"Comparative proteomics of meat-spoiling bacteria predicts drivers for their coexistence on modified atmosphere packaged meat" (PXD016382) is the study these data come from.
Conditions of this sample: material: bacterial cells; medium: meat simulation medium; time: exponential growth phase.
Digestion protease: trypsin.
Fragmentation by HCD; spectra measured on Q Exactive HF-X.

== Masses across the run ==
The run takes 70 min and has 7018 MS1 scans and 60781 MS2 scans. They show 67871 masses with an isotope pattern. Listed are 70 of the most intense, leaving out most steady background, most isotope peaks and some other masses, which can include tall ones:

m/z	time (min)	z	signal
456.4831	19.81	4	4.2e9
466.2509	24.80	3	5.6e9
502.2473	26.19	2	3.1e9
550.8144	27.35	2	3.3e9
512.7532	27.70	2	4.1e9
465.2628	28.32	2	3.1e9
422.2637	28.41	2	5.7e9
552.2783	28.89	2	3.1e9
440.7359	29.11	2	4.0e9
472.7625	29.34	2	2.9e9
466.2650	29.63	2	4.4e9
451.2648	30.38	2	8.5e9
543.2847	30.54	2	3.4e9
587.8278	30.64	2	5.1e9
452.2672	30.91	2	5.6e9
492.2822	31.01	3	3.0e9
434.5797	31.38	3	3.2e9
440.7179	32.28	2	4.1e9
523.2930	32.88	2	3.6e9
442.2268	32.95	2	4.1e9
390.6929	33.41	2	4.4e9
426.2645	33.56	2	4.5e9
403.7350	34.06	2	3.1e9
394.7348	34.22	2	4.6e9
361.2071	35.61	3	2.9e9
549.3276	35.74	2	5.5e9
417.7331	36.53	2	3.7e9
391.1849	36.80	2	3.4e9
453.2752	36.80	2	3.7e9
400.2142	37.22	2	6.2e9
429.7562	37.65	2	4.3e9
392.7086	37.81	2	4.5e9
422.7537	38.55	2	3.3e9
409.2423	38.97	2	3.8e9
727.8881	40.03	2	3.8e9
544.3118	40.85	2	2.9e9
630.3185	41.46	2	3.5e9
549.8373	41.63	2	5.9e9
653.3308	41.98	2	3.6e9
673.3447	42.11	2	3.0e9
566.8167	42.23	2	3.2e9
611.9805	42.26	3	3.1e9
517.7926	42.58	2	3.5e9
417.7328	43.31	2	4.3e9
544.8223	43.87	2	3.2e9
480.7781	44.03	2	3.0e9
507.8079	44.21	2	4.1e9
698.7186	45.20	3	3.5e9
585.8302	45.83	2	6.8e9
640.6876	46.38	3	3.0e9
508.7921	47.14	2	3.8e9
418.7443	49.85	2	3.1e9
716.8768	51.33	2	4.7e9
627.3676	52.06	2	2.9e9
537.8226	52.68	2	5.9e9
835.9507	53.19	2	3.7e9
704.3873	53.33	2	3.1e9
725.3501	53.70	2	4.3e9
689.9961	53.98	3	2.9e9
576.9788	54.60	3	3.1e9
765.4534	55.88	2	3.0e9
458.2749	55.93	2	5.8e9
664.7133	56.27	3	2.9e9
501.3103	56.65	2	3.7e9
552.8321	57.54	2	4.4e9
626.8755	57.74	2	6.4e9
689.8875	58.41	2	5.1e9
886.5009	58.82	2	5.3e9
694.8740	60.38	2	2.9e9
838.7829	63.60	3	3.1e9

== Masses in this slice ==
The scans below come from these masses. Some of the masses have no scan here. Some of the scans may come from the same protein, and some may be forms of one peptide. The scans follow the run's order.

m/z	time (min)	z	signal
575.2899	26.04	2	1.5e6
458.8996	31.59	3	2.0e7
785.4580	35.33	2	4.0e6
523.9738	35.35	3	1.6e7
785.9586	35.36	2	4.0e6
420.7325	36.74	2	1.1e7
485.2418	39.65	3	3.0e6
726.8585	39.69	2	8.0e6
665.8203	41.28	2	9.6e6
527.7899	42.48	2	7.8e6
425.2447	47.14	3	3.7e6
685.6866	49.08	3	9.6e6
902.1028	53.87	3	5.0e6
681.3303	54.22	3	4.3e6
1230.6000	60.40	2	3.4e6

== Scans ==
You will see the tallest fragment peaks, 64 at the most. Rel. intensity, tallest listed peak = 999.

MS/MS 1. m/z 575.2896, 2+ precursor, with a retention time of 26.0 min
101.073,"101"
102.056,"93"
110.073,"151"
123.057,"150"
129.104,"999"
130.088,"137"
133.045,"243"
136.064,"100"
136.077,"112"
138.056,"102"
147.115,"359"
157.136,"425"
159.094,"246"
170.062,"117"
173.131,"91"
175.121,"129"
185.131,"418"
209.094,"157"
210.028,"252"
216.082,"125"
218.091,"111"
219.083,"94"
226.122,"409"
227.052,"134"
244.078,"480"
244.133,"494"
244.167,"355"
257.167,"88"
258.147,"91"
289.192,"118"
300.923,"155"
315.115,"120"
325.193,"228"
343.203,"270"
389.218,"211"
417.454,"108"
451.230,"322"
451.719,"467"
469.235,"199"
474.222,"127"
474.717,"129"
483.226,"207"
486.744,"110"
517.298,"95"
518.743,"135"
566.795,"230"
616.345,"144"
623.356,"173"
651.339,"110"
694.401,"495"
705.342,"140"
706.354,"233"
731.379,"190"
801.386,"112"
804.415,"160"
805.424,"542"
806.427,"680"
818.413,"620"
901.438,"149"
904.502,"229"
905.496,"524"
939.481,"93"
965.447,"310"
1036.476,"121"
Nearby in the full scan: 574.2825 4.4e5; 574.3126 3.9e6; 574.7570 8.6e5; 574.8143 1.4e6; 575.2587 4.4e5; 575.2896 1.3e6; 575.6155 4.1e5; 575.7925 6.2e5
Interpreted peaks:
101.073	immonium Q
129.104	y1-H2O
130.088	y1-NH3
147.115	y1
157.136	a2
185.131	b2
258.147	y2-NH3
389.218	y3
451.230	y8-CH4SO++
474.222	y8-H2O++
474.717	y8-NH3++
483.226	y8++
486.744	y9-CH4SO++
518.743	y9++
616.345	y5
731.379	y6
801.386	y7-NH3
818.413	y7
965.447	y8
1036.476	y9
Possible identities:
* LAM(+15.99)SDNLNQK [99%]

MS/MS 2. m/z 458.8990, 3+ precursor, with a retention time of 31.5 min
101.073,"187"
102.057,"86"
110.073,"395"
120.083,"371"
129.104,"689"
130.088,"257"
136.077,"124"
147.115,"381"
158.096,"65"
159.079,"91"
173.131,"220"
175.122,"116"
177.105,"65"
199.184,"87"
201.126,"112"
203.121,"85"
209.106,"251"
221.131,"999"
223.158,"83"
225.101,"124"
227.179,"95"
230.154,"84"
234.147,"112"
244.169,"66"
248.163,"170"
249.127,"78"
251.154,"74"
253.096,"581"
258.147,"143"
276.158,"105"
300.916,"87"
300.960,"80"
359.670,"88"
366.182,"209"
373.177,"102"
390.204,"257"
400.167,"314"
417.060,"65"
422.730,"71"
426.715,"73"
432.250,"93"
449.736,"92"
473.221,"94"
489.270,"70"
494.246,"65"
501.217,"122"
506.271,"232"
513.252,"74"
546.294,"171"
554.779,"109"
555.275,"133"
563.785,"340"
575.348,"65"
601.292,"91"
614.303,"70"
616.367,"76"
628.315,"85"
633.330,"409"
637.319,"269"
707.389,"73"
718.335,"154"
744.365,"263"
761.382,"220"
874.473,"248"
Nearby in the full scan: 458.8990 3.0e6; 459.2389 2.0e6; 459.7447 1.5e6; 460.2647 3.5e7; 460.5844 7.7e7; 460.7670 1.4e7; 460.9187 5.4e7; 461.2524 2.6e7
Interpreted peaks:
101.073	immonium Q
102.057	immonium E
110.073	immonium H
120.083	immonium F
129.104	y1-H2O
130.088	y1-NH3
147.115	y1
221.131	a2
223.158	HI-CO internal
225.101	DH-CO internal
249.127	b2
251.154	HI internal
253.096	DH internal
258.147	y2-H2O
276.158	y2
366.182	DHI internal
373.177	y3-NH3
390.204	y3
400.167	FDH internal
473.221	a4
489.270	y4
501.217	b4
506.271	y9++
513.252	FDHI internal
546.294	y5
554.779	y10-H2O++
555.275	y10-NH3++
563.785	y10++
614.303	b5
628.315	y11-H2O++
633.330	y6
637.319	y11++
744.365	y7-NH3
761.382	y7
874.473	y8
Possible identities:
* TFDHIQSGVNEK [99%]

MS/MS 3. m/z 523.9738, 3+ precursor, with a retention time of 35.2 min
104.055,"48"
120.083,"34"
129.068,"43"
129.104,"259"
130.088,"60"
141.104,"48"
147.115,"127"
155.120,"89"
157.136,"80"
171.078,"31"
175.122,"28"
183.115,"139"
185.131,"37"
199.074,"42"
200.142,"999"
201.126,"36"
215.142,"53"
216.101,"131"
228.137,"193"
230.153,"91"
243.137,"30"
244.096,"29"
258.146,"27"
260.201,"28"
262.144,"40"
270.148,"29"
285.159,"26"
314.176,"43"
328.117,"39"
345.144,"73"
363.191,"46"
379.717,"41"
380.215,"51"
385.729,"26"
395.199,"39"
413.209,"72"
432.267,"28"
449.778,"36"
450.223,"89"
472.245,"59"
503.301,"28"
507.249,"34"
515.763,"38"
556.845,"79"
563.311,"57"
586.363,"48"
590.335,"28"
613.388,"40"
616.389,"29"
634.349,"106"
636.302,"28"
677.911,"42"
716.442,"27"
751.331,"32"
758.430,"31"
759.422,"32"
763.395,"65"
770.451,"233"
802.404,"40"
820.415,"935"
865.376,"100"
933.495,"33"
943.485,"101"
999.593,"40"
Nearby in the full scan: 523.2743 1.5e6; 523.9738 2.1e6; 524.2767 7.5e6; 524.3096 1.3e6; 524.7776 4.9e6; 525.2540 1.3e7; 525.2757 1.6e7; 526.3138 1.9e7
Interpreted peaks:
129.104	y1-H2O
130.088	y1-NH3
147.115	y1
199.074	b2-NH3
216.101	b2
258.146	y2-NH3
328.117	b3-NH3
345.144	b3
385.729	y7++
449.778	y8++
556.845	y10++
586.363	y5
613.388	y11++
677.911	y12++
770.451	y7
999.593	y9
Possible identities:
* TNEIITKPSPTLQK [99%]
Further peaks fit a co-eluting peptide: NIGEALSSEK, 2+, precursor 524.28. Ions: b2 228.137, b3 285.159, y3 363.191, y4 450.223, y5 563.311, y6 634.349, y7 763.395, y8 820.415, y9 933.495

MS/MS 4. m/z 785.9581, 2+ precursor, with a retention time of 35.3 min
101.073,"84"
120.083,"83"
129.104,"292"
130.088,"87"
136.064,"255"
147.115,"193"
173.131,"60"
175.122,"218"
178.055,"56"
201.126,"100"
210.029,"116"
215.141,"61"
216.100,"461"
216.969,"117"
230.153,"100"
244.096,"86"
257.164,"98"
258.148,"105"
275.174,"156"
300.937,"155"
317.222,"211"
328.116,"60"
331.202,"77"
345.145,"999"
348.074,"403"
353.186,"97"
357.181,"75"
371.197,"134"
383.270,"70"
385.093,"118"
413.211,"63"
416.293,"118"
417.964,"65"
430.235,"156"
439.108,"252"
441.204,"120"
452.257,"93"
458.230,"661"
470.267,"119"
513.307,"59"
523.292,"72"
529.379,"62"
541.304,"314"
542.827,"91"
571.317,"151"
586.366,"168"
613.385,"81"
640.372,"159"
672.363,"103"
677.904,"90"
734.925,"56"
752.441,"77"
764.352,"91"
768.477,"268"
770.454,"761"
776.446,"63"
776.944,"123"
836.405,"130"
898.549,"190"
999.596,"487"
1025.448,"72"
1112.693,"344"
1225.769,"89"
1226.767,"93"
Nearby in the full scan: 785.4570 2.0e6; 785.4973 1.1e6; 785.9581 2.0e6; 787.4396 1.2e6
Interpreted peaks:
101.073	immonium Q
129.104	y1-H2O
130.088	y1-NH3
147.115	y1
215.141	IT internal
216.100	b2
230.153	TK internal
244.096	NE internal
257.164	y2-H2O
258.148	y2-NH3
275.174	y2
328.116	b3-NH3
345.145	b3
357.181	NEI internal
430.235	a4
441.204	b4-NH3
458.230	b4
470.267	NEII internal
541.304	b10++
571.317	b5
586.366	y5
613.385	y11++
672.363	b6
677.904	y12++
734.925	y13++
752.441	y7-H2O
770.454	y7
776.446	prec-H2O++
776.944	prec-NH3++
898.549	y8
999.596	y9
1112.693	y10
1225.769	y11
1226.767	y11 iso1
Possible identities:
* TNEIITKPSPTLQK selected as M+1 [99%]

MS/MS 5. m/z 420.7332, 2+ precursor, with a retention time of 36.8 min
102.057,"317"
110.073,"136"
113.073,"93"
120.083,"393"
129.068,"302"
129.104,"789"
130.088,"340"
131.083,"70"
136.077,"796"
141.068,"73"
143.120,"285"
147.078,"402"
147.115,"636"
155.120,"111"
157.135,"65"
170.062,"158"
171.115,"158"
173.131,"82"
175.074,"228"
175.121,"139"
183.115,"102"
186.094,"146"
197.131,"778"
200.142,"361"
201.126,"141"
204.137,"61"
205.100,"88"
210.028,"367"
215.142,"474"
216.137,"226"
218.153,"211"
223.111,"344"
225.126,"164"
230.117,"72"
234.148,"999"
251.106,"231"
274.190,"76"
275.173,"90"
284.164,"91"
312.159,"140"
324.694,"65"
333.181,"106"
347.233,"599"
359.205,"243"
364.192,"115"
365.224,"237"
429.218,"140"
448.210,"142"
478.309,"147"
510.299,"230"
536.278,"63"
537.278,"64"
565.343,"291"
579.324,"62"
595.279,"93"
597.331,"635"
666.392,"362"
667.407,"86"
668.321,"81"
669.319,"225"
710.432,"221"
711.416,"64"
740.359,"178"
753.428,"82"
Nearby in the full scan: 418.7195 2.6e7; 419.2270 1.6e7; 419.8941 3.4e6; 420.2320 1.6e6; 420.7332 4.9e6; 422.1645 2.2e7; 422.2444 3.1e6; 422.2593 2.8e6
Interpreted peaks:
120.083	immonium F
129.104	y1-H2O
130.088	y1-NH3
147.078	a2
147.115	y1
175.074	b2
200.142	y2-H2O
201.126	y2-NH3
218.153	y2
324.694	y6-H2O++
365.224	y3
478.309	y4
565.343	y5
666.392	y6
753.428	y7
Possible identities:
* SSTSLFAK [99%]

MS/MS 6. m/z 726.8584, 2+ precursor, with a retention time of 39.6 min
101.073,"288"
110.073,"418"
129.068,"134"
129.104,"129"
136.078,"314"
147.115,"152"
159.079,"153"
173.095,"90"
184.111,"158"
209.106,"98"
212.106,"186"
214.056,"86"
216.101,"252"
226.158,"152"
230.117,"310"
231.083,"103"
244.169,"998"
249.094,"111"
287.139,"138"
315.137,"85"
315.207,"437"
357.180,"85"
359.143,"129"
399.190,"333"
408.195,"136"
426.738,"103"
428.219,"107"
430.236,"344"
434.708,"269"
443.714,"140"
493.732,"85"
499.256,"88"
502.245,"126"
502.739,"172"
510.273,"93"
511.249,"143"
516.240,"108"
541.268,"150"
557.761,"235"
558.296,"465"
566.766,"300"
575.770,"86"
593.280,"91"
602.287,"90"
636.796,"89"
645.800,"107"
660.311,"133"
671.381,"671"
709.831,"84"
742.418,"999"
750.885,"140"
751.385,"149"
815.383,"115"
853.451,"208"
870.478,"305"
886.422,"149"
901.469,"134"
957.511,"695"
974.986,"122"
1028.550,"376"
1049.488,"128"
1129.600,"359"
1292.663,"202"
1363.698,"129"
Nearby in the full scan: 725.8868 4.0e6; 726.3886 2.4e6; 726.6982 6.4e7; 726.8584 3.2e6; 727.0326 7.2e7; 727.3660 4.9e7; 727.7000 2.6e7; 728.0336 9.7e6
Interpreted peaks:
110.073	immonium H
129.104	y1-H2O
136.078	immonium Y
147.115	y1
541.268	y9++
Possible identities:
* HYANINPEFYGK [60%]

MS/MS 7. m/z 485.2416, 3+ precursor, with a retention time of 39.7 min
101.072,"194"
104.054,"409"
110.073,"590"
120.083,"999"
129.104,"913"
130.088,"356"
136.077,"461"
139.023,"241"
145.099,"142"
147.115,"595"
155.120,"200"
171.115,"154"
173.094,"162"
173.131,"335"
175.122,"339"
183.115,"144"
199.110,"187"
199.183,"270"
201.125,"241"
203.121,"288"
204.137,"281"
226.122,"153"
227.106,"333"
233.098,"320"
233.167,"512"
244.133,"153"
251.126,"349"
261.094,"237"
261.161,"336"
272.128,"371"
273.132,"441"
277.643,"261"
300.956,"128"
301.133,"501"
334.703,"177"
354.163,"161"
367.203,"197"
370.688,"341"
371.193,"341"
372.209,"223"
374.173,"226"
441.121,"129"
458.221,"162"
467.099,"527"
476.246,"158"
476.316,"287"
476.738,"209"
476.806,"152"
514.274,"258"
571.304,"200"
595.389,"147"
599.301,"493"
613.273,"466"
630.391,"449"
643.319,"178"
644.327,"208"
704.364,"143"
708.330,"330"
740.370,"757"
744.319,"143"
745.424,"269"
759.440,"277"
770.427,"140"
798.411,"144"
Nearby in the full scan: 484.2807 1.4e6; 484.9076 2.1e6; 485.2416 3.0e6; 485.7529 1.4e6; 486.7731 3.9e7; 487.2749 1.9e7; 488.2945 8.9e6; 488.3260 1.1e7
Interpreted peaks:
110.073	immonium H
120.083	immonium F
129.104	y1-H2O
130.088	y1-NH3
136.077	immonium Y
147.115	y1
204.137	y2
301.133	b2
354.163	b3-H2O
367.203	y3
370.688	y6++
371.193	y6++ iso1
374.173	PEF internal
514.274	y4
571.304	a5
599.301	b5
643.319	y5
644.327	y5 iso1
740.370	y6
Possible identities:
* HYANINPEFYGK selected as M+1 [98%]

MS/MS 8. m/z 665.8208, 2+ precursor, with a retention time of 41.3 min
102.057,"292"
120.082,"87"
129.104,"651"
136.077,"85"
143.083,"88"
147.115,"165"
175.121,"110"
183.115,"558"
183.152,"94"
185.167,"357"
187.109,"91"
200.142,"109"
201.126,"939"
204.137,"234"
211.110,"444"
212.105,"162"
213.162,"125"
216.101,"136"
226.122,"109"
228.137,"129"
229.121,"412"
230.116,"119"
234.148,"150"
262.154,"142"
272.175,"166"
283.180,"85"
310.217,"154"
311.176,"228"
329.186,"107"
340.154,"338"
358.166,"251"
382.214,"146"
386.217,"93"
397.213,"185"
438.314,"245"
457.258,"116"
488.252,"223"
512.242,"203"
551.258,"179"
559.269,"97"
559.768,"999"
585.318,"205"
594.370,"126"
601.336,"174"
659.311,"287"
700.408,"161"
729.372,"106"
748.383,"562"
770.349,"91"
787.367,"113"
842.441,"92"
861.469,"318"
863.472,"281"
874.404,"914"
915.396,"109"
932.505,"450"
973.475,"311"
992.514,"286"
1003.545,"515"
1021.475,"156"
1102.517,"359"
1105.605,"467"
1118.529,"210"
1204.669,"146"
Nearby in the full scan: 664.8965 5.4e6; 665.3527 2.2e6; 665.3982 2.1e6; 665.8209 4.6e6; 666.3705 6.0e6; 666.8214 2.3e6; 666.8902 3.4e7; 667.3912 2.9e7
Interpreted peaks:
102.057	a1
120.082	immonium F
129.104	y1-H2O
136.077	immonium Y
147.115	y1
201.126	a2
211.110	b2-H2O
229.121	b2
234.148	y2
340.154	b3-H2O
358.166	b3
397.213	y3
512.242	y4
659.311	y5
770.349	y6-NH3
787.367	y6
874.404	y7
973.475	y8
1102.517	y9
Possible identities:
* EVEVSQFDYSK [99%]

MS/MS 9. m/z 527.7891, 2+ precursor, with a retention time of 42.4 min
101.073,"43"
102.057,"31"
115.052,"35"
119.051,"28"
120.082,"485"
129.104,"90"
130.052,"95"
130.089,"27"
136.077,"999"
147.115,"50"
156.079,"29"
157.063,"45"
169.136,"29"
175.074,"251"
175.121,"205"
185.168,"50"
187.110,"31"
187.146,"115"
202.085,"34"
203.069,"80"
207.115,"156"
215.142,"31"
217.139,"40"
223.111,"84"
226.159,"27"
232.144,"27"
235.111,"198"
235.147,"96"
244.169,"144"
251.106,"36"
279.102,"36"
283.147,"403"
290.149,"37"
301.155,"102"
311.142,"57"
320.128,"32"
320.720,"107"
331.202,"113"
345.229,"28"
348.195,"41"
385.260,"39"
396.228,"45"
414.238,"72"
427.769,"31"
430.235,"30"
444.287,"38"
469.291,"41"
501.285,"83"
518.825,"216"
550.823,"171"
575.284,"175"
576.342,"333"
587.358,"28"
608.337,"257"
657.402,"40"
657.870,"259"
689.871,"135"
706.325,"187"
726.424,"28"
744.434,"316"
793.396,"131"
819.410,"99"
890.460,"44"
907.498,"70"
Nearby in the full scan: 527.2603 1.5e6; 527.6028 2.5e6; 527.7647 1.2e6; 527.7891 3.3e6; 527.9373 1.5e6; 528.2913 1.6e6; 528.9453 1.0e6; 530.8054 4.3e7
Interpreted peaks:
120.082	immonium F
129.104	y1-H2O
130.089	y1-NH3
136.077	immonium Y
147.115	y1
226.159	y2-H2O
244.169	y2
283.147	a2
301.155	SNV internal
311.142	b2
331.202	y3
414.238	SNVL internal
444.287	y4
657.402	y6
726.424	y7-H2O
744.434	y7
793.396	b7-H2O
890.460	b8-H2O
907.498	y8
Possible identities:
* FYSNVLSPK [99%]

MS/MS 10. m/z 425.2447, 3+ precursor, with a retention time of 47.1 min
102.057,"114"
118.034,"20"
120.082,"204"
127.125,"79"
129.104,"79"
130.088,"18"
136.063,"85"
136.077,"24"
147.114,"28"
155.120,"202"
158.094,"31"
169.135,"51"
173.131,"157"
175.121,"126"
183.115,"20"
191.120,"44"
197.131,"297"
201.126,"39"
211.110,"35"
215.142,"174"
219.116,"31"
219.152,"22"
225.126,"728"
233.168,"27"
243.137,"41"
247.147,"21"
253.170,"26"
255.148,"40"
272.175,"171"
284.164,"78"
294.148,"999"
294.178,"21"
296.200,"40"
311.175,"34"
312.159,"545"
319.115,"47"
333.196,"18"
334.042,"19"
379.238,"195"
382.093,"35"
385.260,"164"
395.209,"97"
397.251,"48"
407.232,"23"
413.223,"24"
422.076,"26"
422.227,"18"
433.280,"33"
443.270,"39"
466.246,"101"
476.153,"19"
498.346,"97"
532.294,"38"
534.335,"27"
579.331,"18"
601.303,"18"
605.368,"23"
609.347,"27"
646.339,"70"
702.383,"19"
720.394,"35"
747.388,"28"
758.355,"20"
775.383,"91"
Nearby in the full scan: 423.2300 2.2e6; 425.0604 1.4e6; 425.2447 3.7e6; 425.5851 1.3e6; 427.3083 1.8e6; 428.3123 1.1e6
Interpreted peaks:
102.057	immonium E
120.082	immonium F
158.094	y1-NH3
175.121	y1
253.170	b2-NH3
255.148	y2-NH3
272.175	y2
385.260	y3
498.346	y4
532.294	b4
646.339	b5
747.388	a6
758.355	b6-NH3
775.383	b6
Possible identities:
* IRFDNELLPR selected as M+1 [99%]

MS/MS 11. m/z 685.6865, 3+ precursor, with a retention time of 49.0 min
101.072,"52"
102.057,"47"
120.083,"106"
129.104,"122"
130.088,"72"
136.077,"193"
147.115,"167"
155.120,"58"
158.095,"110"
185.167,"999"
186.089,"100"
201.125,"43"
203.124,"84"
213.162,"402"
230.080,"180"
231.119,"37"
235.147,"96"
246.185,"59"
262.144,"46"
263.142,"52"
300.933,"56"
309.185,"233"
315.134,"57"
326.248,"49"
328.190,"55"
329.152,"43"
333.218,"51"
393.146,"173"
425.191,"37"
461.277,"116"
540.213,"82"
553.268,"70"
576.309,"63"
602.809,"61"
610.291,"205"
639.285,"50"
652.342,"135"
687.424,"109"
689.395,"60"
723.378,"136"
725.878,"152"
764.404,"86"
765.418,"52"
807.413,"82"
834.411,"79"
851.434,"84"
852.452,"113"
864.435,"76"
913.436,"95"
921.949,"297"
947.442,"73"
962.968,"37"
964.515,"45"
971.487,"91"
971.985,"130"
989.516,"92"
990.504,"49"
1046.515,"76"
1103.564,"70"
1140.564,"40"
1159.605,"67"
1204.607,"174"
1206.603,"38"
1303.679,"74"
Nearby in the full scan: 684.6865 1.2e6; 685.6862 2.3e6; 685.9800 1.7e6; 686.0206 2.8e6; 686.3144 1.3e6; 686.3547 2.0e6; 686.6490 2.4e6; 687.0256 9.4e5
Interpreted peaks:
101.072	immonium Q
120.083	immonium F
129.104	y1-H2O
130.088	y1-NH3
136.077	immonium Y
147.115	y1
185.167	a2
201.125	VT internal
213.162	b2
230.080	DN internal
246.185	y2
328.190	b3
329.152	VDN internal
333.218	y3
393.146	DNY internal
425.191	NYF internal
461.277	y4
540.213	DNYF internal
576.309	y5
602.809	y10++
652.342	y11++
689.395	y6
725.878	y12++
807.413	y13++
834.411	b7-NH3
851.434	b7
852.452	y7
864.435	y14++
913.436	y15-NH3++
921.949	y15++
962.968	y16-NH3++
971.487	y16++
971.985	y16++ iso1
989.516	y8
1103.564	y9
1204.607	y10
1303.679	y11
Possible identities:
* IVDNYFVTNHYLDQSVK [99%]

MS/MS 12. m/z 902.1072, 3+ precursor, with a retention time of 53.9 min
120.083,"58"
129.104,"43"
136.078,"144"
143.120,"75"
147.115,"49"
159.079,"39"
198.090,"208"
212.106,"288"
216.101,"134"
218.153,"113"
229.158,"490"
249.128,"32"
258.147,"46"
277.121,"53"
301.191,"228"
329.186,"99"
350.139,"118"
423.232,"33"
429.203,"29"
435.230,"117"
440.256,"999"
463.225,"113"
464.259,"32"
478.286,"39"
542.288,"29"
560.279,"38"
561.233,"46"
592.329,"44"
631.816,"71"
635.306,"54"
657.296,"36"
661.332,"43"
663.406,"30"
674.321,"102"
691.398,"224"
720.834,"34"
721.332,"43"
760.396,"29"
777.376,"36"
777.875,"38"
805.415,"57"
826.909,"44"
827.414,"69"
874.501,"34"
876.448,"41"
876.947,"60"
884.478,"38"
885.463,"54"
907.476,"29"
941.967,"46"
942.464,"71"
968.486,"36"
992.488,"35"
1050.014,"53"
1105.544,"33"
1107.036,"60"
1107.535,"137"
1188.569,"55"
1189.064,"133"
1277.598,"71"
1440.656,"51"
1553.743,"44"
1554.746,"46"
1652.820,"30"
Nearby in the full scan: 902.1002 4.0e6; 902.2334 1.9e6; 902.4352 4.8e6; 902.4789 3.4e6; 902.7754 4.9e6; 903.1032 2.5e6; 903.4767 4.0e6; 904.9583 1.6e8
Interpreted peaks:
129.104	y1-H2O
136.078	immonium Y
147.115	y1
159.079	b2
198.090	b3-H2O
216.101	b3
218.153	y2
258.147	SGL internal
301.191	a4
329.186	b4
635.306	y6
720.834	y13++
721.332	b7
777.376	y14++
777.875	y14++ iso1
805.415	y8
826.909	y15++
827.414	y15++ iso1
876.448	y16++
876.947	y16++ iso1
941.967	y17++
942.464	y17++ iso1
968.486	y9
992.488	y18++
1105.544	y10
1107.036	y20++
1107.535	y20++ iso1
1188.569	y21++
1189.064	y21++ iso1
1277.598	y12
1440.656	y13
1553.743	y14
1554.746	y14 iso1
1652.820	y15
Possible identities:
* ASGLYDNTMVVLYGDHYGISNTDAK [90%]

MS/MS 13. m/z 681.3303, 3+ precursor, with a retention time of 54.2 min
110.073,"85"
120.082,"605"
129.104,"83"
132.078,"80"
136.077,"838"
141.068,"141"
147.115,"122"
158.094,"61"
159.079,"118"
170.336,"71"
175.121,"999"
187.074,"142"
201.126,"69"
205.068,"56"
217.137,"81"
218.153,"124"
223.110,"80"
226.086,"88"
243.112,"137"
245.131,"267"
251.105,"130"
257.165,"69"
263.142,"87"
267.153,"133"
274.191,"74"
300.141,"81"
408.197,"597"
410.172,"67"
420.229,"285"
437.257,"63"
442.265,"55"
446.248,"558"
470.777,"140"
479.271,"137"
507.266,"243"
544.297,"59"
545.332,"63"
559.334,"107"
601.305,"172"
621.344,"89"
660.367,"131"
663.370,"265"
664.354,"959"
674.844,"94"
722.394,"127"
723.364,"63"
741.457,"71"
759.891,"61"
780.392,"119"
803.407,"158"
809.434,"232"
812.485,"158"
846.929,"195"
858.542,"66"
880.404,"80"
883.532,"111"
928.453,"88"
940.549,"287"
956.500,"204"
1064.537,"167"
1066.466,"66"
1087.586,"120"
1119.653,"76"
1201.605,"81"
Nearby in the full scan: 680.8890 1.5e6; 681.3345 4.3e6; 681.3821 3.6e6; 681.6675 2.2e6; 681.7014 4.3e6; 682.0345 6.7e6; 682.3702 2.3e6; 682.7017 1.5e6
Interpreted peaks:
110.073	immonium H
120.082	immonium F
136.077	immonium Y
158.094	y1-NH3
159.079	a2
175.121	y1
187.074	b2
601.305	y10++
674.844	y11++
723.364	y5
759.891	y13++
780.392	y6
803.407	y14++
846.929	y15++
928.453	y16++
1064.537	y9
1201.605	y10
Possible identities:
* ADYSSAVFHGNLGTFWNR [99%]

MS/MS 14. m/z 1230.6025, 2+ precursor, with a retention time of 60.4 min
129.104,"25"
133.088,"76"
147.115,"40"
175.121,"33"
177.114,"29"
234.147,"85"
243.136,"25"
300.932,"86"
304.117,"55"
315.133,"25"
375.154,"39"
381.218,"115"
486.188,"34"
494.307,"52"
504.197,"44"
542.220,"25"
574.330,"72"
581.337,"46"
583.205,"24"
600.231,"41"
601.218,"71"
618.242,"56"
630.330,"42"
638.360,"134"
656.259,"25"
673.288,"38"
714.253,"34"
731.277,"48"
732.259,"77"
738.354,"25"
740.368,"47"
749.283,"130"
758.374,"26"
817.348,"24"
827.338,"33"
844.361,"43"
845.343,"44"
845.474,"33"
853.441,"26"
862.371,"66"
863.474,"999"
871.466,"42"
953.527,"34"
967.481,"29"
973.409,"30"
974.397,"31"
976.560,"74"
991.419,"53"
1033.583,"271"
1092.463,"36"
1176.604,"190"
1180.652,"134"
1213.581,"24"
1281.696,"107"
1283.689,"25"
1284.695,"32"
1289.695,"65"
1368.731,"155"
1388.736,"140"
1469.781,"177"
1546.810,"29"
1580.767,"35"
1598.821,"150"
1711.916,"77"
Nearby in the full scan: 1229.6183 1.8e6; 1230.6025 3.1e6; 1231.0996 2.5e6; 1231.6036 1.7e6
Interpreted peaks:
129.104	y1-H2O
147.115	y1
234.147	y2
243.136	LE internal
304.117	b3
315.133	AEN internal
375.154	b4
381.218	y3
486.188	b5-H2O
494.307	y4
504.197	b5
581.337	y5
600.231	b6-H2O
601.218	b6-NH3
618.242	b6
630.330	PQGSLF internal
638.360	y6
731.277	b7-H2O
732.259	b7-NH3
749.283	b7
844.361	b8-H2O
845.343	b8-NH3
845.474	y8-H2O
862.371	b8
863.474	y8
973.409	b9-H2O
974.397	b9-NH3
976.560	y9
991.419	b9
1033.583	y10
1092.463	b10
1180.652	y11
1281.696	y12
1368.731	y13
1469.781	y14
1598.821	y15
1711.916	y16
Possible identities:
* TSDAENMLETSTFGLPQGSLFSK [99%]

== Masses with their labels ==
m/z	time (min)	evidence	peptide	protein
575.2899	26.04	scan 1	LAM(+15.99)SDNLNQK	LTA synthase family protein (A0AB35FVM8)
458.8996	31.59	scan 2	TFDHIQSGVNEK	LTA synthase family protein (A0AB35FVM8)
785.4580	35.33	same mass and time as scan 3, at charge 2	TNEIITKPSPTLQK	LTA synthase family protein (A0AB35FVM8)
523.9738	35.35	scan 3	TNEIITKPSPTLQK	LTA synthase family protein (A0AB35FVM8)
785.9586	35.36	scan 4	TNEIITKPSPTLQK selected as M+1	LTA synthase family protein (A0AB35FVM8)
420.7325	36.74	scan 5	SSTSLFAK	LTA synthase family protein (A0AB35FVM8)
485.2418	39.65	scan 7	HYANINPEFYGK selected as M+1	LTA synthase family protein (A0AB35FVM8)
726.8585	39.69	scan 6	HYANINPEFYGK (uncertain)	LTA synthase family protein (A0AB35FVM8), if the peptide is right
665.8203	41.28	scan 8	EVEVSQFDYSK	LTA synthase family protein (A0AB35FVM8)
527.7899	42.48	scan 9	FYSNVLSPK	LTA synthase family protein (A0AB35FVM8)
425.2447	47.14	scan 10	IRFDNELLPR selected as M+1	LTA synthase family protein (A0AB35FVM8)
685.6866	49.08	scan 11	IVDNYFVTNHYLDQSVK	LTA synthase family protein (A0AB35FVM8)
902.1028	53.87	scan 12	ASGLYDNTMVVLYGDHYGISNTDAK	LTA synthase family protein (A0AB35FVM8)
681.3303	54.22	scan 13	ADYSSAVFHGNLGTFWNR	LTA synthase family protein (A0AB35FVM8)
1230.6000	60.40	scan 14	TSDAENMLETSTFGLPQGSLFSK	LTA synthase family protein (A0AB35FVM8)

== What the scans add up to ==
- Scans 1, 2, 3, 4, 5, 7, 8, 9, 10, 11, 12, 13 and 14: 12 peptides of LTA synthase family protein (KII88_00095, A0AB35FVM8). These scans cover residues 15-23, 168-177, 257-268, 324-346, 364-381, 464-480, 488-512, 615-650, 663-673 and 690-697 of its 736 residues. Scan 6 may belong here too.